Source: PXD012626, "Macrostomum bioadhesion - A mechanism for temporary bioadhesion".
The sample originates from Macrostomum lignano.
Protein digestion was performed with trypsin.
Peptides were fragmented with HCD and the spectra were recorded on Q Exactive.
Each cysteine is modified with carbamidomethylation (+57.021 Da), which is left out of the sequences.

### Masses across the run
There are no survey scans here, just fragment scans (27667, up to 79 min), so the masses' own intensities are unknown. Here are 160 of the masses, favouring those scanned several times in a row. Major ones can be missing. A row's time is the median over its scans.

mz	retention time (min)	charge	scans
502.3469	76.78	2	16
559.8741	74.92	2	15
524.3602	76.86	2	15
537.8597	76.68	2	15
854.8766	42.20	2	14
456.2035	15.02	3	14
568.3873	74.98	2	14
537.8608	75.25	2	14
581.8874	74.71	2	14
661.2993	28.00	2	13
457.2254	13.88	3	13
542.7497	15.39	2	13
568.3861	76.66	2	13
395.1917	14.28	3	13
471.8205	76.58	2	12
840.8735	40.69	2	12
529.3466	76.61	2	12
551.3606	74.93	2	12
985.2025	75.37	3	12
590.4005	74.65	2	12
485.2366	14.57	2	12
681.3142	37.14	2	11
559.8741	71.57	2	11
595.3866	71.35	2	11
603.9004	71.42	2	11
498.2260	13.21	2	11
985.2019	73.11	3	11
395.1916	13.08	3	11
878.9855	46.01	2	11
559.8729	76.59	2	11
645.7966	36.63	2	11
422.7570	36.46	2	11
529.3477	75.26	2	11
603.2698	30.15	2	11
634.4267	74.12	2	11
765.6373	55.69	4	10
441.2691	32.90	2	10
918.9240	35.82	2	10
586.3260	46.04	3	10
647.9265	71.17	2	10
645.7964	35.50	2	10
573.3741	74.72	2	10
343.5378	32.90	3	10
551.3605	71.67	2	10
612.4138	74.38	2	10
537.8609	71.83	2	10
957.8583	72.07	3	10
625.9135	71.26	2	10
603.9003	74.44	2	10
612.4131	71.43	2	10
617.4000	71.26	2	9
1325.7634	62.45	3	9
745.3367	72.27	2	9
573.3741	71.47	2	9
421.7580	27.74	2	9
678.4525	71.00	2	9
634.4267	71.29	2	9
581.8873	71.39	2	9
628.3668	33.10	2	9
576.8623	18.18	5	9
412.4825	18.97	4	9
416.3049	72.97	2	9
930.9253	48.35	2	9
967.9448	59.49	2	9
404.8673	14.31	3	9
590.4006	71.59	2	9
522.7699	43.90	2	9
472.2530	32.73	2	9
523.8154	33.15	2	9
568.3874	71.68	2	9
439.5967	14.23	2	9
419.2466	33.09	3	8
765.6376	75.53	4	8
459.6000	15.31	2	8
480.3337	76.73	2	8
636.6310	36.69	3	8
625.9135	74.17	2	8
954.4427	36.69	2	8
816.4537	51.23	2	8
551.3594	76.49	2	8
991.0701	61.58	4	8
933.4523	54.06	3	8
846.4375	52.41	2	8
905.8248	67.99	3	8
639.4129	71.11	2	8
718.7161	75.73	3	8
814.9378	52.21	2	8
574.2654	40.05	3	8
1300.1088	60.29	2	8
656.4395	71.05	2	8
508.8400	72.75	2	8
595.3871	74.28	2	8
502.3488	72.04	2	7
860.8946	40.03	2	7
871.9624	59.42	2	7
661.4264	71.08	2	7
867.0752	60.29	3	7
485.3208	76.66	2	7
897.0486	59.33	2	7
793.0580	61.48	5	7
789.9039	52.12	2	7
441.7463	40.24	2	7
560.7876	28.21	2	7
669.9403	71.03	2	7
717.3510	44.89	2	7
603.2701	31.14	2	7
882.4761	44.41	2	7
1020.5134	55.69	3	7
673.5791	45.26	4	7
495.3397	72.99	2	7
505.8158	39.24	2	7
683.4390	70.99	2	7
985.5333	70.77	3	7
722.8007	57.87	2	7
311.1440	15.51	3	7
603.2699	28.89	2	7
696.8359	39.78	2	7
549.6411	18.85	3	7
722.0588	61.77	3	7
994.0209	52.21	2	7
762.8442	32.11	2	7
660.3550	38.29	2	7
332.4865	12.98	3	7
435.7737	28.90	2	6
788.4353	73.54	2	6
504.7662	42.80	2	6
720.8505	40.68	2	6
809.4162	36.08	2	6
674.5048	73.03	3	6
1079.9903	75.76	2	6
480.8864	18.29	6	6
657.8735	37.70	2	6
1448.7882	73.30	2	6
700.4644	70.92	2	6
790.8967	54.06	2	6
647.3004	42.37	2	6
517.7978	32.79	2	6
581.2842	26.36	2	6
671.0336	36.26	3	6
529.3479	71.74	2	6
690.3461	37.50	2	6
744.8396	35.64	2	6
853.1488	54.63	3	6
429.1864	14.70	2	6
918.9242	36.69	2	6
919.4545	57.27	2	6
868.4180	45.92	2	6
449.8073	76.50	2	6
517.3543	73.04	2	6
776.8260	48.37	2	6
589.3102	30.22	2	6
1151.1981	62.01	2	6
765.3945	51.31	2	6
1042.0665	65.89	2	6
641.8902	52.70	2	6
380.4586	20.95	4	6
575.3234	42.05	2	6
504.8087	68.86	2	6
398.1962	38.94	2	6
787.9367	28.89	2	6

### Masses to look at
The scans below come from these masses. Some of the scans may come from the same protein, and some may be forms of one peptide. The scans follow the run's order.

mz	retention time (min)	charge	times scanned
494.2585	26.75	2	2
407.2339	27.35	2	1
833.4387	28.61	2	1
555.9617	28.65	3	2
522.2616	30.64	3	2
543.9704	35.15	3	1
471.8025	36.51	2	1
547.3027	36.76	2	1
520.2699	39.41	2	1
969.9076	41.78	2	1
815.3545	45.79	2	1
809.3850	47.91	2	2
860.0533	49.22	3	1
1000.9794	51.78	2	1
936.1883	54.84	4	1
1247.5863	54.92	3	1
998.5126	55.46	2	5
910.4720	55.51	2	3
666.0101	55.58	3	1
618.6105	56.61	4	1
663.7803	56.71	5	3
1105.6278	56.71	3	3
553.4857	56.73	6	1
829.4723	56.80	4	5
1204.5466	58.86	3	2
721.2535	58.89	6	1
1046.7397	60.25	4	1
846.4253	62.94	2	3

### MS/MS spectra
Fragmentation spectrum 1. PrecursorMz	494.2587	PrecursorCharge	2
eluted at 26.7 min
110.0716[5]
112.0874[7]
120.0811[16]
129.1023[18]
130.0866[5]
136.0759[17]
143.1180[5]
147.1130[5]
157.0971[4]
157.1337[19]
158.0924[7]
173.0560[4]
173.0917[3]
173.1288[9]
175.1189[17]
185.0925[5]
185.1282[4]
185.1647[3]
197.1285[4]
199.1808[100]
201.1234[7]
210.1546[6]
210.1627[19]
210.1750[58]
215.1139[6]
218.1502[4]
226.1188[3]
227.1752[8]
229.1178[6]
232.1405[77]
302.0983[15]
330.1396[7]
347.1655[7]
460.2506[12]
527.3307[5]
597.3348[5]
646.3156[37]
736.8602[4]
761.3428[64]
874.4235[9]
Identified fragments: 175.1189 y1+, 232.1405 y2+, 347.1655 y3+, 460.2506 y4+, 646.3156 y6+, 761.3428 y7+, 874.4235 y8+, 227.1752 b2+, 158.0924 y1-NH3+, 215.1139 y2-NH3+, 330.1396 y3-NH3+, 199.1808 a2+, 173.0560 internal-DG, 201.1234 internal-ID-CO, 229.1178 internal-ID, 302.0983 internal-DGE, 112.0874 imm. R-NH3
Interpretation: LIDGEIDGR - 99%
Source protein: Profilin (BOX15_Mlig019672g1, A0A267EYG3)

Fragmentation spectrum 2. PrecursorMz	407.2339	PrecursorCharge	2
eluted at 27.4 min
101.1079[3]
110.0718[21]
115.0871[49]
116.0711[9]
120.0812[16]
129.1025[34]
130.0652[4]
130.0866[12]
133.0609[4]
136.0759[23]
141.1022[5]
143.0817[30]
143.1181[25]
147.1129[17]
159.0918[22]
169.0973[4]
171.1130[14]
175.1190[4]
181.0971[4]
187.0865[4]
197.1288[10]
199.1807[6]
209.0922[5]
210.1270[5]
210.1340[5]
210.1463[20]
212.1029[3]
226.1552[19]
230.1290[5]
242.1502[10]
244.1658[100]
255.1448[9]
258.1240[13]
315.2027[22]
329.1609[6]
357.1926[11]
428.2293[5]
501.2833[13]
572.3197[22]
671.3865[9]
Identified fragments: 147.1129 y1+, 244.1658 y2+, 315.2027 y3+, 501.2833 y4+, 572.3197 y5+, 671.3865 y6+, 143.0817 b2+, 242.1502 b3+, 129.1025 y1-H2O+, 130.0866 y1-NH3+, 226.1552 y2-H2O+, 115.0871 a2+, 141.1022 internal-AP-CO, 143.1181 internal-AV-CO, 169.0973 internal-AP, 171.1130 internal-AV, 230.1290 internal-AW-CO, 258.1240 internal-AW, 329.1609 internal-AWA, 357.1926 internal-VAW, 428.2293 internal-AVAW, 101.1079 imm. K, 159.0918 imm. W
Interpretation: AAVAWAPK - 99%
Source protein: Uncharacterized protein (BOX15_Mlig021965g2, A0A267G7K5)

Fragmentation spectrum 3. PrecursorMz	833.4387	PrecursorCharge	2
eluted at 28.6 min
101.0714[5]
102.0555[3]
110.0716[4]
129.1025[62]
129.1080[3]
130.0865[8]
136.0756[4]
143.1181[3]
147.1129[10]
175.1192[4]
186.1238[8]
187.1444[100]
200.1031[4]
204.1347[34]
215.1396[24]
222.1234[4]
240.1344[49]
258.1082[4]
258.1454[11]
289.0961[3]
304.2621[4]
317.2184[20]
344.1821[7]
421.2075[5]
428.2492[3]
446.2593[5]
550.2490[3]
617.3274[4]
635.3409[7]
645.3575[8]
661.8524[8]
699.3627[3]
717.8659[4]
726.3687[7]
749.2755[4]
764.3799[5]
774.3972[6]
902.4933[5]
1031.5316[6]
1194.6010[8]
Identified fragments: 147.1129 y1+, 204.1347 y2+, 317.2184 y3+, 446.2593 y4+, 645.3575 y6+, 774.3972 y7+, 902.4933 y8+, 1031.5316 y9+, 1194.6010 y10+, 661.8524 y11++, 726.3687 y12++, 215.1396 b2+, 344.1821 b3+, 635.3409 b5+, 764.3799 b6+, 129.1025 y1-H2O+, 130.0865 y1-NH3+, 186.1238 y2-H2O+, 428.2492 y4-H2O+, 717.8659 y12-NH3++, 617.3274 b5-H2O+, 187.1444 a2+, 200.1031 internal-AQ, 240.1344 internal-EK-H2O, 258.1082 internal-QE, 258.1454 internal-EK, 421.2075 internal-EKY, 550.2490 internal-EKYE, 101.0714 imm. Q, 102.0555 imm. E, 136.0756 imm. Y
Interpretation: TIEKYEKEAQELGK - 99%
Source protein: Elongation factor 1-alpha (A0A1I8GGZ6)

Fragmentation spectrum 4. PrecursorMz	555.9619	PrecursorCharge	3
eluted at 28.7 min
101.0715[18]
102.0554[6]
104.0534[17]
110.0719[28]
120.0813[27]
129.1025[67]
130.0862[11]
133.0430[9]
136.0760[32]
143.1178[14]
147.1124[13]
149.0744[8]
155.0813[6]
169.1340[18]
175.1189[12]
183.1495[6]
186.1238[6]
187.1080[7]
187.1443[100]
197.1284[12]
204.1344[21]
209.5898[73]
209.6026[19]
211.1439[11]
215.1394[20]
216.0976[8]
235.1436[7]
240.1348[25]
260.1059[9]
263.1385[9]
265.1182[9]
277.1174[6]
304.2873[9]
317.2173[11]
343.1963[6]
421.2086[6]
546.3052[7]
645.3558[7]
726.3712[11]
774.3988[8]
The same neutral mass as scan 3, in a different charge state and at about the same time. Shared peaks include that scan's b2+, y1+, y2+, y3+, y6+, y7+ and y12++.
Identified fragments: 147.1124 y1+, 204.1344 y2+, 317.2173 y3+, 645.3558 y6+, 774.3988 y7+, 726.3712 y12++, 215.1394 b2+, 129.1025 y1-H2O+, 130.0862 y1-NH3+, 186.1238 y2-H2O+, 187.1080 y2-NH3+, 197.1284 b2-H2O+, 187.1443 a2+, 421.2086 internal-EKY, 101.0715 imm. Q, 102.0554 imm. E, 136.0760 imm. Y
Interpretation: TIEKYEKEAQELGK - 90%
Source protein: Elongation factor 1-alpha (A0A1I8GGZ6)

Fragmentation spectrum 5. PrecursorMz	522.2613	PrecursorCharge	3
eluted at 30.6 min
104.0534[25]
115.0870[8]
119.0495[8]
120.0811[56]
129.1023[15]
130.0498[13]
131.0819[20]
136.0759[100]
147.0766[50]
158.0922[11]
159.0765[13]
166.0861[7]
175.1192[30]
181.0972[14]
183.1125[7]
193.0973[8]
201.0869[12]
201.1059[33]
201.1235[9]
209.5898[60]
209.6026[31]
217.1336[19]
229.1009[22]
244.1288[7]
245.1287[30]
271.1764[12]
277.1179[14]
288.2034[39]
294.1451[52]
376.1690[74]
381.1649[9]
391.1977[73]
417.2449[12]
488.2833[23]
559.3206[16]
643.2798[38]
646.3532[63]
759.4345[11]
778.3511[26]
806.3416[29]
Identified fragments: -
Interpretation: not identified

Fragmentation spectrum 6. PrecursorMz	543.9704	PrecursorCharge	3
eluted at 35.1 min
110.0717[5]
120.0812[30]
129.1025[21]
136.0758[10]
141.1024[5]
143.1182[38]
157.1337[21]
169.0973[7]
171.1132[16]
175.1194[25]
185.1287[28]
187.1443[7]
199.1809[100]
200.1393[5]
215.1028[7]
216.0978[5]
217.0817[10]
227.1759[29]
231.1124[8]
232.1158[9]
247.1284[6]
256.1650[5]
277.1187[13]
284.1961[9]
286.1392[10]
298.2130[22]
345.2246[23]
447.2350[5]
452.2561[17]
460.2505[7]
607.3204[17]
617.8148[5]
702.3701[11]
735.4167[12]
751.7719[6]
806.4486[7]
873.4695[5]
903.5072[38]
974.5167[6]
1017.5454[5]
Identified fragments: 175.1194 y1+, 345.2246 y3+, 460.2505 y4+, 607.3204 y5+, 735.4167 y6+, 806.4486 y7+, 903.5072 y8+, 452.2561 y8++, 1017.5454 y9+, 702.3701 y13++, 227.1759 b2+, 298.2130 b3+, 199.1809 a2+, 141.1024 internal-PA-CO, 143.1182 internal-AV-CO, 157.1337 internal-IA-CO, 169.0973 internal-PA, 171.1132 internal-AV, 185.1287 internal-IA, 200.1393 internal-AK, 215.1028 internal-VD, 216.0978 internal-TN, 217.0817 internal-DT, 284.1961 internal-IAV, 286.1392 internal-AVD, 120.0812 imm. F
Interpretation: IIAVDTNPAKFDVAR - 99%
Source protein: Uncharacterized protein (BOX15_Mlig021965g2, A0A267G7K5)

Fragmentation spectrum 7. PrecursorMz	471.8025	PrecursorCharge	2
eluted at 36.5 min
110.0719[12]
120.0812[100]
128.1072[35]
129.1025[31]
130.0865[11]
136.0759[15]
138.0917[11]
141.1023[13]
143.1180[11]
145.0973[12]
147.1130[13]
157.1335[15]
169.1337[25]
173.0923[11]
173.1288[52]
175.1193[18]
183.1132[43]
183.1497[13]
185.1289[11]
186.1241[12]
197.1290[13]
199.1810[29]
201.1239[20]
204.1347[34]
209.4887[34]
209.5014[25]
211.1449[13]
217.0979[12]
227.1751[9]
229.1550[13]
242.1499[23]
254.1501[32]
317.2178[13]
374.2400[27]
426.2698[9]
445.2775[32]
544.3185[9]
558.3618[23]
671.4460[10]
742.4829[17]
Identified fragments: 147.1130 y1+, 204.1347 y2+, 317.2178 y3+, 374.2400 y4+, 445.2775 y5+, 558.3618 y6+, 671.4460 y7+, 742.4829 y8+, 201.1239 b2+, 129.1025 y1-H2O+, 130.0865 y1-NH3+, 186.1241 y2-H2O+, 183.1132 b2-H2O+, 254.1501 b3-H2O+, 173.1288 a2+, 242.1499 internal-IAG
Interpretation: VTALIAGLGK - 99%
Source protein: Profilin (BOX15_Mlig019672g1, A0A267EYG3)

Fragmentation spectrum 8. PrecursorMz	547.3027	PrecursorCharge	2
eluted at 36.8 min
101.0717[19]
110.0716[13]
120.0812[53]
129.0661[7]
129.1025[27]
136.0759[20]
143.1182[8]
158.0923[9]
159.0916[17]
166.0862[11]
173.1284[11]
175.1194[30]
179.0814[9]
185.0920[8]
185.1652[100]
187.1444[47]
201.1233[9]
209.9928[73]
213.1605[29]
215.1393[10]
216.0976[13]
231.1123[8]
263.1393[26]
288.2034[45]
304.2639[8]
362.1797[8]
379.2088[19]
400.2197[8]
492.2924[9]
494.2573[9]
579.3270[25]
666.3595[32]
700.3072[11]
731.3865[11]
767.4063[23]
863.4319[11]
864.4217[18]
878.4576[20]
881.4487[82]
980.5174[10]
Identified fragments: 175.1194 y1+, 379.2088 y3+, 492.2924 y4+, 579.3270 y5+, 666.3595 y6+, 767.4063 y7+, 881.4487 y8+, 980.5174 y9+, 213.1605 b2+, 158.0923 y1-NH3+, 362.1797 y3-NH3+, 863.4319 y8-H2O+, 864.4217 y8-NH3+, 185.1652 a2+, 173.1284 internal-SI-CO, 201.1233 internal-SI, 216.0976 internal-NT, 120.0812 imm. F
Interpretation: LVNTSSIFGR - 99%
Source protein: Ketoreductase domain-containing protein (BOX15_Mlig023052g3, A0A267H783)

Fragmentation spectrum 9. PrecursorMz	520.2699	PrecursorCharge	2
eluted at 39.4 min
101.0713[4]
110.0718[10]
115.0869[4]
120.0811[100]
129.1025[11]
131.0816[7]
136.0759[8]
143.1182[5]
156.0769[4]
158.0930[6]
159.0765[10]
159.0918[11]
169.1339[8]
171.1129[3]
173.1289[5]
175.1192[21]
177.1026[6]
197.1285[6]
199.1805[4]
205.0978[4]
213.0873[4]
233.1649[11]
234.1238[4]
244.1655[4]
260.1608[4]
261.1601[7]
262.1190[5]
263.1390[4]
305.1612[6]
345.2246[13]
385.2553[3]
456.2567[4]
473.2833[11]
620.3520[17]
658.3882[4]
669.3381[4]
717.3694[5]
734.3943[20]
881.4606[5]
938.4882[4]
Identified fragments: 175.1192 y1+, 345.2246 y3+, 473.2833 y4+, 620.3520 y5+, 734.3943 y6+, 881.4606 y7+, 938.4882 y8+, 159.0765 b2+, 158.0930 y1-NH3+, 456.2567 y4-NH3+, 717.3694 y6-NH3+, 131.0816 a2+, 143.1182 internal-GL-CO, 171.1129 internal-GL, 177.1026 internal-GF-CO, 205.0978 internal-GF, 234.1238 internal-FN-CO, 262.1190 internal-FN, 101.0713 imm. Q, 120.0811 imm. F
Interpretation: TGFNFQGLR - 99%
Source protein: Profilin (BOX15_Mlig019672g1, A0A267EYG3)

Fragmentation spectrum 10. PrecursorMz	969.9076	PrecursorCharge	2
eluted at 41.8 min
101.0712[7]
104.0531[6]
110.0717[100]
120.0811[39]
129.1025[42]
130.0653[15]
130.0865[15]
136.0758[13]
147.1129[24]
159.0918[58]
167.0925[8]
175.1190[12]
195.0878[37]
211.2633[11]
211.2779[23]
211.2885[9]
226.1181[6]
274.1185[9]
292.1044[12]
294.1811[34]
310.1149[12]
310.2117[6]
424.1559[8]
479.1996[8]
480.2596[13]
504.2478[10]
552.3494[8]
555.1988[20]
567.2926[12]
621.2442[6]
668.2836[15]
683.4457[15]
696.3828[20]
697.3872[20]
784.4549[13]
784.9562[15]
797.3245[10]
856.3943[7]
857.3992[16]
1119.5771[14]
Identified fragments: 147.1129 y1+, 294.1811 y2+, 480.2596 y3+, 567.2926 y4+, 195.0878 b2+, 310.1149 b3+, 424.1559 b4+, 555.1988 b5+, 668.2836 b6+, 797.3245 b7+, 621.2442 b11++, 129.1025 y1-H2O+, 130.0865 y1-NH3+, 292.1044 b3-H2O+, 167.0925 a2+, 274.1185 internal-SW, 104.0531 imm. M, 110.0717 imm. H, 120.0811 imm. F, 159.0918 imm. W
Interpretation: HGDNMIEESNNMSWFK - 99%
Source protein: Elongation factor 1-alpha (A0A1I8GGZ6)

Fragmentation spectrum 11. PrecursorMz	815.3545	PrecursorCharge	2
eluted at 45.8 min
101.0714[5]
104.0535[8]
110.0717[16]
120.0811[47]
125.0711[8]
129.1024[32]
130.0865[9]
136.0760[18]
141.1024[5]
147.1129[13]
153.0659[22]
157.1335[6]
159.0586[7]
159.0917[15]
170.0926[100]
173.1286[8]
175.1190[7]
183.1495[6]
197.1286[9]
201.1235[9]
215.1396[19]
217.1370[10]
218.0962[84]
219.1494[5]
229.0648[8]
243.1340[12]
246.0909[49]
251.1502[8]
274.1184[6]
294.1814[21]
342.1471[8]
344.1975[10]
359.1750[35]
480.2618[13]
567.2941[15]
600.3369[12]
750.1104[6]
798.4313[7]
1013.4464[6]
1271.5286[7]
Compared with scan 10, the neutral mass is about 309.11 Da lighter. Recurring here: that scan's y1+, y2+, y3+ and y4+. Moved by the same mass: that scan's b5+ to 246.0909 (b2+ here), b6+ to 359.1750 (b3+ here).
Identified fragments: 147.1129 y1+, 294.1814 y2+, 480.2618 y3+, 567.2941 y4+, 1013.4464 y8+, 1271.5286 y10+, 246.0909 b2+, 359.1750 b3+, 129.1024 y1-H2O+, 130.0865 y1-NH3+, 229.0648 b2-NH3+, 342.1471 b3-NH3+, 218.0962 a2+, 215.1396 internal-IE-CO, 243.1340 internal-IE, 274.1184 internal-SW, 104.0535 imm. M, 120.0811 imm. F, 159.0917 imm. W
Interpretation: NMIEESNNMSWFK - 99%
Source protein: Elongation factor 1-alpha (A0A1I8GGZ6)

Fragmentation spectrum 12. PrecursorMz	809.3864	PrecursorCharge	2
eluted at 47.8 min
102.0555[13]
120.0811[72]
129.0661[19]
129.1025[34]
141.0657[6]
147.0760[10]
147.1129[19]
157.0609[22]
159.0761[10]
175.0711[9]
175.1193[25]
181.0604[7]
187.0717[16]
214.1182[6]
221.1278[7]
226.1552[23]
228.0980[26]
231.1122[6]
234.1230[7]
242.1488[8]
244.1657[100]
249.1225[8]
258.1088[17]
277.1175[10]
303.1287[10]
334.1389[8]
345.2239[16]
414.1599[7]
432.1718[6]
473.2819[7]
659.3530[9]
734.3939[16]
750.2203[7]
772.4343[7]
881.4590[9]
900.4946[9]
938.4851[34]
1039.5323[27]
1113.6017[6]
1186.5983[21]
Relative to scan 9, this peptide measures about 578.23 Da heavier. Shared peaks include that scan's y1+, y3+, y4+, y6+, y7+ and y8+.
Identified fragments: 175.1193 y1+, 345.2239 y3+, 473.2819 y4+, 734.3939 y6+, 881.4590 y7+, 938.4851 y8+, 1039.5323 y9+, 1186.5983 y10+, 175.0711 b2+, 303.1287 b4+, 432.1718 b5+, 157.0609 b2-H2O+, 228.0980 b3-H2O+, 414.1599 b5-H2O+, 147.0760 a2+, 129.0661 internal-AG, 141.0657 internal-SA-H2O, 159.0761 internal-SA, 187.0717 internal-GE, 221.1278 internal-FT-CO, 231.1122 internal-FT-H2O, 249.1225 internal-FT, 258.1088 internal-AGE, 277.1175 internal-EF, 334.1389 internal-GEF, 102.0555 imm. E, 120.0811 imm. F
Interpretation: SSAGEFTGFNFQGLR - 99%
Source protein: Profilin (BOX15_Mlig019672g1, A0A267EYG3)
Likely also present: KGCLSLLQVNFIPK, charge 2, m/z 808.96; its peaks: 147.1129 y1+, 244.1657 y2+, 659.3530 b6+, 772.4343 b7+, 900.4946 b8+, 1113.6017 b10+

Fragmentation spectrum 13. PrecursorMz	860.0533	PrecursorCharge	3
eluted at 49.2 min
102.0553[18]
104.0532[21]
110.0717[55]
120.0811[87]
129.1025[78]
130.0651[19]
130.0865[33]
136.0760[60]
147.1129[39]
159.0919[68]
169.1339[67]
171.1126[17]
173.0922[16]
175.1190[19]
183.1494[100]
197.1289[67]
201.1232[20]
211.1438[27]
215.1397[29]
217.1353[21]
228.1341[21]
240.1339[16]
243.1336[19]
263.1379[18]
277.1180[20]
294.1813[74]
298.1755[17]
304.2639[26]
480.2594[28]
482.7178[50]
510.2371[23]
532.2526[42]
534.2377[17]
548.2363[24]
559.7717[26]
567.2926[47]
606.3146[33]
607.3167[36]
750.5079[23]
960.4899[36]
Against scan 10, the neutral mass is about 639.34 Da heavier. Shared peaks include scan 10's y1+, y2+, y3+ and y4+.
Identified fragments: 147.1129 y1+, 294.1813 y2+, 480.2594 y3+, 567.2926 y4+, 197.1289 b2+, 532.2526 b10++, 129.1025 y1-H2O+, 130.0865 y1-NH3+, 169.1339 a2+, 183.1494 internal-PI-CO, 201.1232 internal-IS, 211.1438 internal-PI, 215.1397 internal-IE-CO, 243.1336 internal-IE, 298.1755 internal-PIS, 102.0553 imm. E, 104.0532 imm. M, 110.0717 imm. H, 120.0811 imm. F, 159.0919 imm. W
Interpretation: VPISGWHGDNMIEESNNMSWFK - 90%
Source protein: Elongation factor 1-alpha (A0A1I8GGZ6)

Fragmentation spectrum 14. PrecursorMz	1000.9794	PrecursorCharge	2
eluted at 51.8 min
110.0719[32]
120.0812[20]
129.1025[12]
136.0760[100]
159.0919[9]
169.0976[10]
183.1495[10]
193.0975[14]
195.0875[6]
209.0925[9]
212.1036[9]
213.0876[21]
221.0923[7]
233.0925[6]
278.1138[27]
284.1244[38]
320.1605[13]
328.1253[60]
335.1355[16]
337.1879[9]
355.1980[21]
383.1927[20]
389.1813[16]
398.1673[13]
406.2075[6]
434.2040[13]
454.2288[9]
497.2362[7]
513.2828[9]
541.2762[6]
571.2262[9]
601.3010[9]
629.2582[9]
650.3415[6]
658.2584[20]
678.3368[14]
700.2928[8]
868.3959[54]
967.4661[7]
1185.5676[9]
Identified fragments: 328.1253 y3+, 571.2262 y5+, 658.2584 y6+, 868.3959 y8+, 967.4661 y9+, 1185.5676 y11+, 678.3368 y13++, 320.1605 b3+, 434.2040 b4+, 629.2582 b6-NH3+, 700.2928 b7-NH3+, 129.1025 a2+, 406.2075 a4+, 193.0975 internal-GY-CO, 195.0875 internal-HG, 212.1036 internal-NP, 213.0876 internal-PD, 221.0923 internal-GY, 278.1138 internal-YN, 284.1244 internal-PDA, 335.1355 internal-GYN, 355.1980 internal-PISG, 383.1927 internal-PDAV, 398.1673 internal-NPDA, 454.2288 internal-PDAVA, 541.2762 internal-PISGW, 601.3010 internal-PDAVAF, 110.0719 imm. H, 120.0812 imm. F, 136.0760 imm. Y, 159.0919 imm. W
Interpretation: VGYNPDAVAFVPISGWHGD - 99%
Source protein: Elongation factor 1-alpha (A0A1I8GGZ6)

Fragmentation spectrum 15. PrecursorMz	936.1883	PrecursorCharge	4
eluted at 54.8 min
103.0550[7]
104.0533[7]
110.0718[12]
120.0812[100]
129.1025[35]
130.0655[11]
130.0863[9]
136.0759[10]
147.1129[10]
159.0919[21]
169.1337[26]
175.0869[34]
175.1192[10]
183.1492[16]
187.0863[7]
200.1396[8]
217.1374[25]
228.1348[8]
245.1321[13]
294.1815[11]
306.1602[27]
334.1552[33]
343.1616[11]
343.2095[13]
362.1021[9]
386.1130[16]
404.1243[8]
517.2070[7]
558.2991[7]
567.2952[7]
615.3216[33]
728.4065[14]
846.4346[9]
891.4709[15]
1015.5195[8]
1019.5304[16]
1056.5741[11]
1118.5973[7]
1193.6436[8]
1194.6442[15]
Identified fragments: 147.1129 y1+, 294.1815 y2+, 567.2952 y4+, 1015.5195 b10+, 129.1025 y1-H2O+, 130.0863 y1-NH3+, 104.0533 imm. M, 110.0718 imm. H, 120.0812 imm. F, 136.0759 imm. Y, 159.0919 imm. W
Interpretation: KVGYNPDAVAFVPISGWHGDNMIEESNNMSWFK picked at isotope +2 - 50%
Source protein: Elongation factor 1-alpha (A0A1I8GGZ6), if the peptide is right

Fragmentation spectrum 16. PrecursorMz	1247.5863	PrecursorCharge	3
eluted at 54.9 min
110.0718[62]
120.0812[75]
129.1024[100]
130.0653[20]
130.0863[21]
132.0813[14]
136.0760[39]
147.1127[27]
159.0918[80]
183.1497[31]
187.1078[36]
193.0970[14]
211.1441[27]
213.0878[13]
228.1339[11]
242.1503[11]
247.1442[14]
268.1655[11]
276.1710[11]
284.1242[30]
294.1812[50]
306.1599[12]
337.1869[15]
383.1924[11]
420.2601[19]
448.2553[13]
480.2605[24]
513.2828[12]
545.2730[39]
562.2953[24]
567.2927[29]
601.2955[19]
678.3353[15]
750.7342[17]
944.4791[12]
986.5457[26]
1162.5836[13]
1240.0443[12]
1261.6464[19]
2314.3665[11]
Identified fragments: 147.1127 y1+, 294.1812 y2+, 480.2605 y3+, 567.2927 y4+, 1240.0443 y21++, 448.2553 b4+, 562.2953 b5+, 944.4791 b9+, 1162.5836 b11+, 1261.6464 b12+, 129.1024 y1-H2O+, 130.0863 y1-NH3+, 276.1710 y2-H2O+, 211.1441 b2-NH3+, 268.1655 b3-NH3+, 545.2730 b5-NH3+, 420.2601 a4+, 213.0878 internal-PD, 242.1503 internal-AVA, 247.1442 internal-FV, 284.1242 internal-PDA, 383.1924 internal-PDAV, 601.2955 internal-PDAVAF, 678.3353 internal-PISGWH, 110.0718 imm. H, 120.0812 imm. F, 136.0760 imm. Y, 159.0918 imm. W
Interpretation: KVGYNPDAVAFVPISGWHGDNMIEESNNMSWFK picked at isotope +1 - 90%
Source protein: Elongation factor 1-alpha (A0A1I8GGZ6)

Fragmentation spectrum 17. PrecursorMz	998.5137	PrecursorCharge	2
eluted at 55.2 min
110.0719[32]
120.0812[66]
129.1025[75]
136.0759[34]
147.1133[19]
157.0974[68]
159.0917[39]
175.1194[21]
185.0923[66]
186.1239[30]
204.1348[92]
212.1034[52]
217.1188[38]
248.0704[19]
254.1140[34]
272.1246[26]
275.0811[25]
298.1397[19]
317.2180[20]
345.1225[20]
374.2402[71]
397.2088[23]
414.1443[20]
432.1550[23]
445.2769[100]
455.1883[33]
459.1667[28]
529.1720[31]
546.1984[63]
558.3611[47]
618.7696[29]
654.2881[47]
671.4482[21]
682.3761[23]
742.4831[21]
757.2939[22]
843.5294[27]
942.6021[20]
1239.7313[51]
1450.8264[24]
Relative to scan 7, the neutral mass is about 1053.42 Da heavier. Recurring here: that scan's y1+, y2+, y3+, y4+, y5+, y6+, y7+ and y8+.
Identified fragments: 147.1133 y1+, 204.1348 y2+, 317.2180 y3+, 374.2402 y4+, 445.2769 y5+, 558.3611 y6+, 671.4482 y7+, 742.4831 y8+, 843.5294 y9+, 942.6021 y10+, 1239.7313 y13+, 1450.8264 y15+, 185.0923 b2+, 272.1246 b3+, 432.1550 b4+, 546.1984 b5+, 757.2939 b7+, 129.1025 y1-H2O+, 186.1239 y2-H2O+, 254.1140 b3-H2O+, 414.1443 b4-H2O+, 529.1720 b5-NH3+, 157.0974 a2+, 212.1034 internal-NP, 248.0704 internal-SC, 275.0811 internal-CN, 298.1397 internal-PAE, 345.1225 internal-PSC, 397.2088 internal-PAEV, 459.1667 internal-PSCN
Interpretation: SPSCNPNPAEVTALIAGLGK - 99%
Source protein: Profilin (BOX15_Mlig019672g1, A0A267EYG3)

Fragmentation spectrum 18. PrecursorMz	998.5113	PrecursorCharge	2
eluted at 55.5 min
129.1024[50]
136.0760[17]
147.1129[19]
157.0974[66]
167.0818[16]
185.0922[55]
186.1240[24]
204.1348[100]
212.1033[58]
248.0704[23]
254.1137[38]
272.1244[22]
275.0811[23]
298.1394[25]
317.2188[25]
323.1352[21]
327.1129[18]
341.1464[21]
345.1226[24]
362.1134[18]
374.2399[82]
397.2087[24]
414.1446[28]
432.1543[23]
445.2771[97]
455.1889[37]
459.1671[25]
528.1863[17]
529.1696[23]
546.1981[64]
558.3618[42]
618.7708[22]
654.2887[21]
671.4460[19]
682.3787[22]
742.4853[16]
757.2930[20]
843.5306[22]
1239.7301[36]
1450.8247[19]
The same precursor as scan 17 and at about the same time. Recurring here: that scan's y4+, y5+, y6+, y7+, y8+, y9+, y13+ and y15+.
Identified fragments: 147.1129 y1+, 204.1348 y2+, 317.2188 y3+, 374.2399 y4+, 445.2771 y5+, 558.3618 y6+, 671.4460 y7+, 742.4853 y8+, 843.5306 y9+, 1239.7301 y13+, 1450.8247 y15+, 185.0922 b2+, 272.1244 b3+, 432.1543 b4+, 546.1981 b5+, 757.2930 b7+, 129.1024 y1-H2O+, 186.1240 y2-H2O+, 167.0818 b2-H2O+, 254.1137 b3-H2O+, 414.1446 b4-H2O+, 528.1863 b5-H2O+, 529.1696 b5-NH3+, 157.0974 a2+, 212.1033 internal-NP, 248.0704 internal-SC, 275.0811 internal-CN, 298.1394 internal-PAE, 327.1129 internal-PSC-H2O, 345.1226 internal-PSC, 362.1134 internal-SCN, 397.2087 internal-PAEV, 459.1671 internal-PSCN
Interpretation: SPSCNPNPAEVTALIAGLGK - 99%
Source protein: Profilin (BOX15_Mlig019672g1, A0A267EYG3)

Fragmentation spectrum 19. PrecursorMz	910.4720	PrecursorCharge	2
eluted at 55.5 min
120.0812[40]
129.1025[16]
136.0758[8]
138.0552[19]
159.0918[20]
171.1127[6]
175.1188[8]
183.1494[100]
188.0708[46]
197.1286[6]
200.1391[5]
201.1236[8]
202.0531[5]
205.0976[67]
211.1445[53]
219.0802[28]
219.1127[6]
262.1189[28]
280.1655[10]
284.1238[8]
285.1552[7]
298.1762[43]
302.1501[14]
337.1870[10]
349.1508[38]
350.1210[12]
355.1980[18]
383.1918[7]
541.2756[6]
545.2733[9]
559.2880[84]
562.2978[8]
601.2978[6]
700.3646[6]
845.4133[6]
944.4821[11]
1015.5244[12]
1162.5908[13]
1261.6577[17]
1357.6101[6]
Identified fragments: 205.0976 y1+, 262.1189 y2+, 349.1508 y3+, 559.2880 y5+, 562.2978 b5+, 845.4133 b8+, 944.4821 b9+, 1015.5244 b10+, 1162.5908 b11+, 1261.6577 b12+, 541.2756 y5-H2O+, 211.1445 b2-NH3+, 545.2733 b5-NH3+, 171.1127 internal-AV, 197.1286 internal-VP, 201.1236 internal-IS, 219.1127 internal-AF, 280.1655 internal-PIS-H2O, 284.1238 internal-PDA, 298.1762 internal-PIS, 355.1980 internal-PISG, 383.1918 internal-PDAV, 601.2978 internal-PDAVAF, 120.0812 imm. F, 136.0758 imm. Y, 159.0918 imm. W
Interpretation: KVGYNPDAVAFVPISGW - 99%
Source protein: Elongation factor 1-alpha (A0A1I8GGZ6)

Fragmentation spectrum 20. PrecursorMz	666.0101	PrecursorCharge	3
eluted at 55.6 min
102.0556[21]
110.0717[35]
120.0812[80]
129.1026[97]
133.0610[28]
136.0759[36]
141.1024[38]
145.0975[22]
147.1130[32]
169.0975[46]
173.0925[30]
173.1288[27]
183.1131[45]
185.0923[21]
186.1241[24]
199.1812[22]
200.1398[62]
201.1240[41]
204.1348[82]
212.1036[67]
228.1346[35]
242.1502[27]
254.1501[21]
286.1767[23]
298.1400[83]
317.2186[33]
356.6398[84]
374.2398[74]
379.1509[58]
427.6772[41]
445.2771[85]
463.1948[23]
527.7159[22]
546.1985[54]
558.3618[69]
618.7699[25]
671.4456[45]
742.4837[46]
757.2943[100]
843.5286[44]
The same neutral mass as scan 18, at another charge and at about the same time. Shared peaks include that scan's y2+, y3+, y4+, y5+, y6+, y7+, y8+ and y9+.
Identified fragments: 147.1130 y1+, 204.1348 y2+, 317.2186 y3+, 374.2398 y4+, 445.2771 y5+, 558.3618 y6+, 671.4456 y7+, 742.4837 y8+, 843.5286 y9+, 185.0923 b2+, 546.1985 b5+, 757.2943 b7+, 129.1026 y1-H2O+, 186.1241 y2-H2O+, 228.1346 internal-GLG, 242.1502 internal-IAG, 286.1767 internal-TAL, 298.1400 internal-PAE, 102.0556 imm. E
Interpretation: SPSCNPNPAEVTALIAGLGK - 98%
Source protein: Profilin (BOX15_Mlig019672g1, A0A267EYG3)

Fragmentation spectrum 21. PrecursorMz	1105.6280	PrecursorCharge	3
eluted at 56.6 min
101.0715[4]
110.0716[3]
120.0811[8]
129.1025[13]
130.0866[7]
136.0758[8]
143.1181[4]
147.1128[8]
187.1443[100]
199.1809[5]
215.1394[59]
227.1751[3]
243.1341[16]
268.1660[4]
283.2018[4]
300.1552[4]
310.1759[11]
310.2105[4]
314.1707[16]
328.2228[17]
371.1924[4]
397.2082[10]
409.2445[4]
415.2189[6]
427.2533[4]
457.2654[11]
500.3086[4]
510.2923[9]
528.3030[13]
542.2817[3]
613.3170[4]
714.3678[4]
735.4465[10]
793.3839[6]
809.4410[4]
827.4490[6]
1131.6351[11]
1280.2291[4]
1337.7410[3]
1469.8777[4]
Identified fragments: 147.1128 y1+, 310.1759 y2+, 409.2445 y3+, 1469.8777 y12+, 735.4465 y12++, 1280.2291 y22++, 1337.7410 y23++, 215.1394 b2+, 328.2228 b3+, 457.2654 b4+, 528.3030 b5+, 827.4490 b8+, 129.1025 y1-H2O+, 130.0866 y1-NH3+, 310.2105 b3-H2O+, 510.2923 b5-H2O+, 809.4410 b8-H2O+, 187.1443 a2+, 500.3086 a5+, 199.1809 internal-LI-CO, 227.1751 internal-LI, 243.1341 internal-IE, 300.1552 internal-ALD, 314.1707 internal-IEA, 371.1924 internal-ALDA, 427.2533 internal-LIEA, 101.0715 imm. Q, 136.0758 imm. Y
Interpretation: TLIEALDAIIPPERPTDKPLRLPLQDVYK - 90%
Source protein: Elongation factor 1-alpha (A0A1I8GGZ6)

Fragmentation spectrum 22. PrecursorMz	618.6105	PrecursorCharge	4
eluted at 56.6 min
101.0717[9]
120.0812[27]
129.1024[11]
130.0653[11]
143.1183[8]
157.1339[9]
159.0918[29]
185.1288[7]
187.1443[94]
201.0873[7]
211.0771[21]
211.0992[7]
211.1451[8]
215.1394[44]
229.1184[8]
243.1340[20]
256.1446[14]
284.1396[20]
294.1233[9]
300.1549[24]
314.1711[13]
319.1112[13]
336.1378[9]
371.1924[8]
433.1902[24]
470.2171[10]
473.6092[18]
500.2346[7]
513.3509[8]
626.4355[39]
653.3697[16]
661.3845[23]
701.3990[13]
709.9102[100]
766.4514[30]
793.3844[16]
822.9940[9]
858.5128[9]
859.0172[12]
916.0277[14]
Compared with scan 21, the neutral mass is about 843.45 Da lighter. Recurring here: that scan's b2+. Moved by the same mass, divided by the ion's charge: scan 21's y12+ to 626.4355 (y5+ here), y22++ to 858.5128 (y15++ here), y23++ to 916.0277 (y16++ here).
Identified fragments: 626.4355 y5+, 661.3845 y11++, 709.9102 y12++, 473.6092 y12+++, 766.4514 y13++, 822.9940 y14++, 858.5128 y15++, 916.0277 y16++, 215.1394 b2+, 701.3990 y12-NH3++, 187.1443 a2+, 157.1339 internal-AL-CO, 185.1288 internal-AL, 201.0873 internal-EA, 211.1451 internal-IP, 229.1184 internal-LD, 243.1340 internal-IE, 300.1549 internal-ALD, 314.1711 internal-IEA, 371.1924 internal-ALDA, 859.0172 y15++ isotope
Interpretation: TLIEALDAIIPPERPTDKPLRL - 90%
Source protein: Elongation factor 1-alpha (A0A1I8GGZ6)

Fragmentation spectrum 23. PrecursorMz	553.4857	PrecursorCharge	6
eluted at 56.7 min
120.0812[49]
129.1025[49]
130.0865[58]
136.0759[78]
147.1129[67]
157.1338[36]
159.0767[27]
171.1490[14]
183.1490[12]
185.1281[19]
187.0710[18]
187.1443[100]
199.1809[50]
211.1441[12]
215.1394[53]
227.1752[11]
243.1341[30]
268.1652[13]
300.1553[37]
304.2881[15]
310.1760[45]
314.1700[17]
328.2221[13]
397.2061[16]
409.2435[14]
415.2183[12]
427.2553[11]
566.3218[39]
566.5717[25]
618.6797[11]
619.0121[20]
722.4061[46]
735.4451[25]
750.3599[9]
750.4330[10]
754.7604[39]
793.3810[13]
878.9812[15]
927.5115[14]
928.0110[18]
Identified fragments: 147.1129 y1+, 310.1760 y2+, 409.2435 y3+, 566.3218 y9++, 735.4451 y12++, 722.4061 y18+++, 754.7604 y19+++, 215.1394 b2+, 328.2221 b3+, 129.1025 y1-H2O+, 130.0865 y1-NH3+, 187.1443 a2+, 157.1338 internal-AL-CO, 159.0767 internal-DA-CO, 183.1490 internal-IP-CO, 185.1281 internal-AL, 187.0710 internal-DA, 199.1809 internal-LI-CO, 211.1441 internal-IP, 227.1752 internal-LI, 243.1341 internal-IE, 300.1553 internal-ALD, 314.1700 internal-IEA, 427.2553 internal-LIEA, 136.0759 imm. Y
Interpretation: TLIEALDAIIPPERPTDKPLRLPLQDVYK picked at isotope +1 - 90%
Source protein: Elongation factor 1-alpha (A0A1I8GGZ6)

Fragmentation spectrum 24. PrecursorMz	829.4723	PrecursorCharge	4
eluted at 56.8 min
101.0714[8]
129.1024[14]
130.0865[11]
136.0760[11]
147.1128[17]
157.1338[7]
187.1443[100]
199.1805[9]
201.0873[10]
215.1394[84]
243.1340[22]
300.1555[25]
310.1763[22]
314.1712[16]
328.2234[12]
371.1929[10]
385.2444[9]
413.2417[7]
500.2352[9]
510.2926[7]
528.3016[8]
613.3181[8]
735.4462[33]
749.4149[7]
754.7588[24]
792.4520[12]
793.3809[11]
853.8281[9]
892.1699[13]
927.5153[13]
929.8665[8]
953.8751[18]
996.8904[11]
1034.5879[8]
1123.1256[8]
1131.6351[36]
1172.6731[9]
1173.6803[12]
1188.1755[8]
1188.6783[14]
The same neutral mass as scan 21, in a different charge state and at about the same time. Recurring here: that scan's b2+, b3+, b5+, y1+, y2+ and y12++.
Identified fragments: 147.1128 y1+, 310.1763 y2+, 735.4462 y12++, 1034.5879 y17++, 754.7588 y19+++, 1188.1755 y20++, 792.4520 y20+++, 853.8281 y22+++, 892.1699 y23+++, 929.8665 y24+++, 215.1394 b2+, 328.2234 b3+, 528.3016 b5+, 129.1024 y1-H2O+, 130.0865 y1-NH3+, 1123.1256 y19-NH3++, 510.2926 b5-H2O+, 187.1443 a2+, 201.0873 internal-EA, 243.1340 internal-IE, 300.1555 internal-ALD, 314.1712 internal-IEA, 371.1929 internal-ALDA, 413.2417 internal-LDAI, 101.0714 imm. Q, 136.0760 imm. Y, 1188.6783 y20++ isotope
Interpretation: TLIEALDAIIPPERPTDKPLRLPLQDVYK - 90%
Source protein: Elongation factor 1-alpha (A0A1I8GGZ6)

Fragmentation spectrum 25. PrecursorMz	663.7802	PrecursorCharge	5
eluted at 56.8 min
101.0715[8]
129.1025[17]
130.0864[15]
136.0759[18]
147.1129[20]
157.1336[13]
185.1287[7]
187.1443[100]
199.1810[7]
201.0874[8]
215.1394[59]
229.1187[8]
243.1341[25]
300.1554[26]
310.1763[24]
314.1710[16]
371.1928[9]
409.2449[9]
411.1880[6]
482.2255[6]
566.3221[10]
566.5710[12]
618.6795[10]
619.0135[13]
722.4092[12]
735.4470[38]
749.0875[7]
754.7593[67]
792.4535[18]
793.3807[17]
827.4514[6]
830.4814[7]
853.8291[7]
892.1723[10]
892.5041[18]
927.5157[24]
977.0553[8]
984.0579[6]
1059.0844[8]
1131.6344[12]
The same neutral mass as scan 21, at another charge and at about the same time. Shared peaks include scan 21's b2+, b8+, y1+, y2+, y3+ and y12++.
Identified fragments: 147.1129 y1+, 310.1763 y2+, 409.2449 y3+, 735.4470 y12++, 722.4092 y18+++, 754.7593 y19+++, 792.4535 y20+++, 853.8291 y22+++, 892.1723 y23+++, 215.1394 b2+, 827.4514 b8+, 129.1025 y1-H2O+, 130.0864 y1-NH3+, 187.1443 a2+, 157.1336 internal-AL-CO, 185.1287 internal-AL, 201.0874 internal-EA, 229.1187 internal-LD, 243.1341 internal-IE, 300.1554 internal-ALD, 314.1710 internal-IEA, 371.1928 internal-ALDA, 101.0715 imm. Q, 136.0759 imm. Y, 892.5041 y23+++ isotope
Interpretation: TLIEALDAIIPPERPTDKPLRLPLQDVYK - 90%
Source protein: Elongation factor 1-alpha (A0A1I8GGZ6)

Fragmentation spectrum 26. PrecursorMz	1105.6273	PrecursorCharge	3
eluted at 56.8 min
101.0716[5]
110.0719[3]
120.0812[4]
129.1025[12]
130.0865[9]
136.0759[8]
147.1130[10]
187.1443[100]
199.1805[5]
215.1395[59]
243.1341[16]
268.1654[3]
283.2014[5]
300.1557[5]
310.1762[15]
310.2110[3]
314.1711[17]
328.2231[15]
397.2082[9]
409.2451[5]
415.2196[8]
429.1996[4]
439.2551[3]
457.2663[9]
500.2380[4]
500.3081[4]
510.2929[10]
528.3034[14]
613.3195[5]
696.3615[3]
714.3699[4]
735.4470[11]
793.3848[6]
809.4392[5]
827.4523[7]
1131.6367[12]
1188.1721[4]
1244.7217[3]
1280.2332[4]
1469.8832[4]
The same neutral mass as scan 24, in a different charge state and at about the same time. Shared peaks include that scan's b2+, b3+, b5+, y1+, y2+, y12++ and y20++.
Identified fragments: 147.1130 y1+, 310.1762 y2+, 409.2451 y3+, 1469.8832 y12+, 735.4470 y12++, 1188.1721 y20++, 1280.2332 y22++, 215.1395 b2+, 328.2231 b3+, 457.2663 b4+, 528.3034 b5+, 827.4523 b8+, 129.1025 y1-H2O+, 130.0865 y1-NH3+, 310.2110 b3-H2O+, 439.2551 b4-H2O+, 510.2929 b5-H2O+, 809.4392 b8-H2O+, 187.1443 a2+, 500.3081 a5+, 243.1341 internal-IE, 300.1557 internal-ALD, 314.1711 internal-IEA, 429.1996 internal-EALD, 101.0716 imm. Q, 136.0759 imm. Y
Interpretation: TLIEALDAIIPPERPTDKPLRLPLQDVYK - 90%
Source protein: Elongation factor 1-alpha (A0A1I8GGZ6)

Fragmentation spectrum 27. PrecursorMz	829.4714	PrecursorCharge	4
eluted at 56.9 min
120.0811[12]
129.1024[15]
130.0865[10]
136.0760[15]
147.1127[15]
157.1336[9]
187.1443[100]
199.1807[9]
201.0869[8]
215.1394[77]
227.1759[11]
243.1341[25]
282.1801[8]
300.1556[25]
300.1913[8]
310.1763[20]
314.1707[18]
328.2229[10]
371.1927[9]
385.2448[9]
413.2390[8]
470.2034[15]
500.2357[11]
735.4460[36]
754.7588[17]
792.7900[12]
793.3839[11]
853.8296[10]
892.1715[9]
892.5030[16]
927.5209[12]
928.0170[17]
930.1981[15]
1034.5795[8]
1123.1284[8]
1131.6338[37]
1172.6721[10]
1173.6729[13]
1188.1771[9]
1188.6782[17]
The same neutral mass as scan 26, at another charge and at about the same time. Shared peaks include scan 26's b2+, b3+, y1+, y2+, y12++ and y20++.
Identified fragments: 147.1127 y1+, 310.1763 y2+, 735.4460 y12++, 1034.5795 y17++, 754.7588 y19+++, 1188.1771 y20++, 853.8296 y22+++, 892.1715 y23+++, 215.1394 b2+, 328.2229 b3+, 129.1024 y1-H2O+, 130.0865 y1-NH3+, 1123.1284 y19-NH3++, 187.1443 a2+, 199.1807 internal-LI-CO, 201.0869 internal-EA, 227.1759 internal-LI, 243.1341 internal-IE, 300.1556 internal-ALD, 314.1707 internal-IEA, 371.1927 internal-ALDA, 413.2390 internal-LDAI, 136.0760 imm. Y, 892.5030 y23+++ isotope, 1188.6782 y20++ isotope
Interpretation: TLIEALDAIIPPERPTDKPLRLPLQDVYK - 90%
Source protein: Elongation factor 1-alpha (A0A1I8GGZ6)

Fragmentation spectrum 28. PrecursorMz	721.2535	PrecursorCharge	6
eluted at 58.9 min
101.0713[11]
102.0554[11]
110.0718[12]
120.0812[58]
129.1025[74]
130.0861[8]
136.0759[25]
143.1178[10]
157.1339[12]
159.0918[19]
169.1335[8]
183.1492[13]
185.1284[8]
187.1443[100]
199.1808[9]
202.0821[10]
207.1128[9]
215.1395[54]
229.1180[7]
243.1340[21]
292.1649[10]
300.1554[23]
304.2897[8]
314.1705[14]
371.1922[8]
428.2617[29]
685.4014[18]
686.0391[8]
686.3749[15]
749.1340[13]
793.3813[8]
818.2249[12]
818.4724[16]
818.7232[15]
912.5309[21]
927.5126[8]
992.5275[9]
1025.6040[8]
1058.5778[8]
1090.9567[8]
Identified fragments: 428.2617 y4+, 685.4014 y7+, 912.5309 y10+, 1025.6040 y11+, 215.1395 b2+, 818.4724 b22+++, 187.1443 a2+, 300.1554 internal-ALD, 314.1705 internal-IEA, 371.1922 internal-ALDA, 101.0713 imm. Q, 102.0554 imm. E, 136.0759 imm. Y
Interpretation: TLIEALDAIIPPERPTDKPLRLPLQDVYKIGGIGTVPVGR picked at isotope +1 - 60%
Source protein: Elongation factor 1-alpha (A0A1I8GGZ6), if the peptide is right

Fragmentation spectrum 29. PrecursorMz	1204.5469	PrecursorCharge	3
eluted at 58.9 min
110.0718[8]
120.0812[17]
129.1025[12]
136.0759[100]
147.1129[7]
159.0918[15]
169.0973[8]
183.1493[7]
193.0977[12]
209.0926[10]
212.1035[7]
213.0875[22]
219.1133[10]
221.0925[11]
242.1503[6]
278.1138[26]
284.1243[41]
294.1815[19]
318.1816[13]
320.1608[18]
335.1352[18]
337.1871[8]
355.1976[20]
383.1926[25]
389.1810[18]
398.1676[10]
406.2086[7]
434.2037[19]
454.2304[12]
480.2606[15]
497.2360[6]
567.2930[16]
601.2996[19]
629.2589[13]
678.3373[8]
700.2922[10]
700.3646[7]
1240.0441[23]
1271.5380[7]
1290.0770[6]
Against scan 13, the neutral mass is about 1033.48 Da heavier. The peaks in common include that scan's y1+, y2+, y3+ and y4+.
Identified fragments: 147.1129 y1+, 294.1815 y2+, 480.2606 y3+, 567.2930 y4+, 1271.5380 y10+, 1240.0441 y21++, 320.1608 b3+, 434.2037 b4+, 629.2589 b6-NH3+, 700.2922 b7-NH3+, 129.1025 a2+, 406.2086 a4+, 193.0977 internal-GY-CO, 212.1035 internal-NP, 213.0875 internal-PD, 219.1133 internal-AF, 221.0925 internal-GY, 242.1503 internal-AVA, 278.1138 internal-YN, 284.1243 internal-PDA, 318.1816 internal-VAF, 335.1352 internal-GYN, 355.1976 internal-PISG, 383.1926 internal-PDAV, 398.1676 internal-NPDA, 454.2304 internal-PDAVA, 601.2996 internal-PDAVAF, 678.3373 internal-PISGWH, 110.0718 imm. H, 120.0812 imm. F, 136.0759 imm. Y, 159.0918 imm. W
Interpretation: VGYNPDAVAFVPISGWHGDNMIEESNNMSWFK - 90%
Source protein: Elongation factor 1-alpha (A0A1I8GGZ6)

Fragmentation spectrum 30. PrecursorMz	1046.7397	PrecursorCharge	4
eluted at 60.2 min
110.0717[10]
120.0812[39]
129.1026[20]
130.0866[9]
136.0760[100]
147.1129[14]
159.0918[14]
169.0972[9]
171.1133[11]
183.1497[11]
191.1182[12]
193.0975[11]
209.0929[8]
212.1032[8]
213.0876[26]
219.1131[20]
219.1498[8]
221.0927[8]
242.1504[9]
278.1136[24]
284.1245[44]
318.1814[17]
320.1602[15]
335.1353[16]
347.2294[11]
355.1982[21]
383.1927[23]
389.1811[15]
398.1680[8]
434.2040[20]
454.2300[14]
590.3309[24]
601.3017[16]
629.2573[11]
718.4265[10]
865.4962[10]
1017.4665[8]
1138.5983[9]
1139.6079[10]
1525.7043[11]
Identified fragments: 147.1129 y1+, 347.2294 y3+, 590.3309 y5+, 718.4265 y6+, 865.4962 y7+, 1138.5983 y9+, 1525.7043 y26++, 1017.4665 y26+++, 320.1602 b3+, 434.2040 b4+, 130.0866 y1-NH3+, 629.2573 b6-NH3+, 129.1026 a2+, 171.1133 internal-AV, 191.1182 internal-AF-CO, 193.0975 internal-GY-CO, 212.1032 internal-NP, 213.0876 internal-PD, 219.1131 internal-AF, 221.0927 internal-GY, 242.1504 internal-AVA, 278.1136 internal-YN, 284.1245 internal-PDA, 318.1814 internal-VAF, 335.1353 internal-GYN, 355.1982 internal-PISG, 383.1927 internal-PDAV, 398.1680 internal-NPDA, 454.2300 internal-PDAVA, 601.3017 internal-PDAVAF, 110.0717 imm. H, 120.0812 imm. F, 136.0760 imm. Y, 159.0918 imm. W, 1139.6079 y9+ isotope
Interpretation: VGYNPDAVAFVPISGWHGDNMIEESNNMSWFKGWSIK picked at isotope +1 - 30%; VGYNPDAVAFVPISGWHGDN[+0.9840]MIEESNNMSWFKGWSIK - 10%; VGYN[+0.9840]PDAVAFVPISGWHGDNMIEESNNMSWFKGWSIK - 10%; VGYNPDAVAFVPISGWHGDNMIEESN[+0.9840]NMSWFKGWSIK - 10%
Source protein: Elongation factor 1-alpha (A0A1I8GGZ6), if the peptide is right

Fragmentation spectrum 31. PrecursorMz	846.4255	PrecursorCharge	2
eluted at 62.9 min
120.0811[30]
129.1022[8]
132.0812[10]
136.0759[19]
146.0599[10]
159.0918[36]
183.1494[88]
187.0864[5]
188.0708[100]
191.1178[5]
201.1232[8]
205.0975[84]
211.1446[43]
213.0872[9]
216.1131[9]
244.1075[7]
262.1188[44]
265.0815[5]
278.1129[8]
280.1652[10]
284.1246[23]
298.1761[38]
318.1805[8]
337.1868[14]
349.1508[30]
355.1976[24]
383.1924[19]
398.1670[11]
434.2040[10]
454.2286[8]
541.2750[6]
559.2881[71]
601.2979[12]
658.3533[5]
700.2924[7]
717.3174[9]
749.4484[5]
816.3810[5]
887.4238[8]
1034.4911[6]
Relative to scan 19, this peptide measures about 128.09 Da lighter. The peaks in common include scan 19's y1+, y2+, y3+ and y5+. Shifted by that mass: scan 19's b5+ to 434.2040 (b4+ here), b8+ to 717.3174 (b7+ here), b9+ to 816.3810 (b8+ here), b10+ to 887.4238 (b9+ here), b11+ to 1034.4911 (b10+ here).
Identified fragments: 205.0975 y1+, 262.1188 y2+, 349.1508 y3+, 559.2881 y5+, 658.3533 y6+, 434.2040 b4+, 717.3174 b7+, 816.3810 b8+, 887.4238 b9+, 1034.4911 b10+, 187.0864 y1-H2O+, 244.1075 y2-H2O+, 541.2750 y5-H2O+, 700.2924 b7-NH3+, 129.1022 a2+, 183.1494 internal-PI-CO, 201.1232 internal-IS, 211.1446 internal-PI, 213.0872 internal-PD, 278.1129 internal-YN, 280.1652 internal-PIS-H2O, 284.1246 internal-PDA, 298.1761 internal-PIS, 318.1805 internal-VAF, 355.1976 internal-PISG, 383.1924 internal-PDAV, 398.1670 internal-NPDA, 454.2286 internal-PDAVA, 601.2979 internal-PDAVAF, 120.0811 imm. F, 136.0759 imm. Y, 159.0918 imm. W
Interpretation: VGYNPDAVAFVPISGW - 99%
Source protein: Elongation factor 1-alpha (A0A1I8GGZ6)

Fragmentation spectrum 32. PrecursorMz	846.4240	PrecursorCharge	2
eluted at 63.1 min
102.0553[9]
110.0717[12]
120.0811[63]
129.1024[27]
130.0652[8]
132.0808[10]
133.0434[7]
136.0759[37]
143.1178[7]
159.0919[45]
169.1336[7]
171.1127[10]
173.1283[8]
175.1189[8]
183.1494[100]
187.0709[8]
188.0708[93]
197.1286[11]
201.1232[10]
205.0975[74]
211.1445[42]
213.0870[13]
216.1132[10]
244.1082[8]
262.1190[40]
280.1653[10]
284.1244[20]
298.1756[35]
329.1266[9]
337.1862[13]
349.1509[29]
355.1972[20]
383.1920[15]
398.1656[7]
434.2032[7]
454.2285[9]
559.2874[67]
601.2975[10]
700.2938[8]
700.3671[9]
The same precursor as scan 31 and at about the same time. Recurring here: scan 31's b4+, y1+, y2+, y3+ and y5+.
Identified fragments: 205.0975 y1+, 262.1190 y2+, 349.1509 y3+, 559.2874 y5+, 434.2032 b4+, 244.1082 y2-H2O+, 700.2938 b7-NH3+, 129.1024 a2+, 143.1178 internal-AV-CO, 169.1336 internal-VP-CO, 171.1127 internal-AV, 173.1283 internal-IS-CO, 183.1494 internal-PI-CO, 187.0709 internal-DA, 197.1286 internal-VP, 201.1232 internal-IS, 211.1445 internal-PI, 213.0870 internal-PD, 280.1653 internal-PIS-H2O, 284.1244 internal-PDA, 298.1756 internal-PIS, 355.1972 internal-PISG, 383.1920 internal-PDAV, 398.1656 internal-NPDA, 454.2285 internal-PDAVA, 601.2975 internal-PDAVAF, 120.0811 imm. F, 136.0759 imm. Y, 159.0919 imm. W
Interpretation: VGYNPDAVAFVPISGW - 90%
Source protein: Elongation factor 1-alpha (A0A1I8GGZ6)

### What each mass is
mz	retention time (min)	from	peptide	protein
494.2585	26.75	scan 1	LIDGEIDGR	Profilin (A0A267EYG3)
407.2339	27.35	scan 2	AAVAWAPK	Uncharacterized protein (A0A267G7K5)
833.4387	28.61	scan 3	TIEKYEKEAQELGK	Elongation factor 1-alpha (A0A1I8GGZ6)
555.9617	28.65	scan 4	TIEKYEKEAQELGK	Elongation factor 1-alpha (A0A1I8GGZ6)
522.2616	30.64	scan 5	unlabelled	-
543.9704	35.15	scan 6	IIAVDTNPAKFDVAR	Uncharacterized protein (A0A267G7K5)
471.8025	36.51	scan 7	VTALIAGLGK	Profilin (A0A267EYG3)
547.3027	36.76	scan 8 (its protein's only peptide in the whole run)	LVNTSSIFGR	Ketoreductase domain-containing protein (A0A267H783) (rests on one peptide)
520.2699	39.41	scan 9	TGFNFQGLR	Profilin (A0A267EYG3)
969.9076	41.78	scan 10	HGDNMIEESNNMSWFK	Elongation factor 1-alpha (A0A1I8GGZ6)
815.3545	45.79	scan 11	NMIEESNNMSWFK	Elongation factor 1-alpha (A0A1I8GGZ6)
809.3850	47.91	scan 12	SSAGEFTGFNFQGLR	Profilin (A0A267EYG3)
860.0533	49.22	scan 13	VPISGWHGDNMIEESNNMSWFK	Elongation factor 1-alpha (A0A1I8GGZ6)
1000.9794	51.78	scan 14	VGYNPDAVAFVPISGWHGD	Elongation factor 1-alpha (A0A1I8GGZ6)
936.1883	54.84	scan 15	KVGYNPDAVAFVPISGWHGDNMIEESNNMSWFK picked at isotope +2 (uncertain)	Elongation factor 1-alpha (A0A1I8GGZ6), if the peptide is right
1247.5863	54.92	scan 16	KVGYNPDAVAFVPISGWHGDNMIEESNNMSWFK picked at isotope +1	Elongation factor 1-alpha (A0A1I8GGZ6)
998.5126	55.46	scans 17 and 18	SPSCNPNPAEVTALIAGLGK	Profilin (A0A267EYG3)
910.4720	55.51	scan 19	KVGYNPDAVAFVPISGW	Elongation factor 1-alpha (A0A1I8GGZ6)
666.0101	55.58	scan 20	SPSCNPNPAEVTALIAGLGK	Profilin (A0A267EYG3)
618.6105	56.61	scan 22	TLIEALDAIIPPERPTDKPLRL	Elongation factor 1-alpha (A0A1I8GGZ6)
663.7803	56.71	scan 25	TLIEALDAIIPPERPTDKPLRLPLQDVYK	Elongation factor 1-alpha (A0A1I8GGZ6)
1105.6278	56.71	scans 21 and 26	TLIEALDAIIPPERPTDKPLRLPLQDVYK	Elongation factor 1-alpha (A0A1I8GGZ6)
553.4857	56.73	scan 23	TLIEALDAIIPPERPTDKPLRLPLQDVYK picked at isotope +1	Elongation factor 1-alpha (A0A1I8GGZ6)
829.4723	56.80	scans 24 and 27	TLIEALDAIIPPERPTDKPLRLPLQDVYK	Elongation factor 1-alpha (A0A1I8GGZ6)
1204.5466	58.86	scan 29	VGYNPDAVAFVPISGWHGDNMIEESNNMSWFK	Elongation factor 1-alpha (A0A1I8GGZ6)
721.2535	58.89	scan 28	TLIEALDAIIPPERPTDKPLRLPLQDVYKIGGIGTVPVGR picked at isotope +1 (uncertain)	Elongation factor 1-alpha (A0A1I8GGZ6), if the peptide is right
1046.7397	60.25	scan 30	VGYNPDAVAFVPISGWHGDNMIEESNNMSWFKGWSIK picked at isotope +1 (only a guess)	Elongation factor 1-alpha (A0A1I8GGZ6), if the peptide is right
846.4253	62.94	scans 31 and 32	VGYNPDAVAFVPISGW	Elongation factor 1-alpha (A0A1I8GGZ6)

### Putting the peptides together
- Scans 1, 7, 9, 12, 17, 18 and 20: 5 peptides of Profilin (BOX15_Mlig019672g1, A0A267EYG3). These scans cover residues 55-89 and 95-103 of its 156 residues.
- Scans 2 and 6: 2 peptides of Uncharacterized protein (BOX15_Mlig021965g2, A0A267G7K5). These scans cover residues 8-15 and 217-231 of its 376 residues.
- Scans 3, 4, 10, 11, 13, 14, 16, 19, 21, 22, 23, 24, 25, 26, 27, 29, 31 and 32: 11 peptides of Elongation factor 1-alpha (A0A1I8GGZ6). These scans cover residues 39-52, 181-213 and 234-262 of its 961 residues. Scans 15, 28 and 30 may belong here too.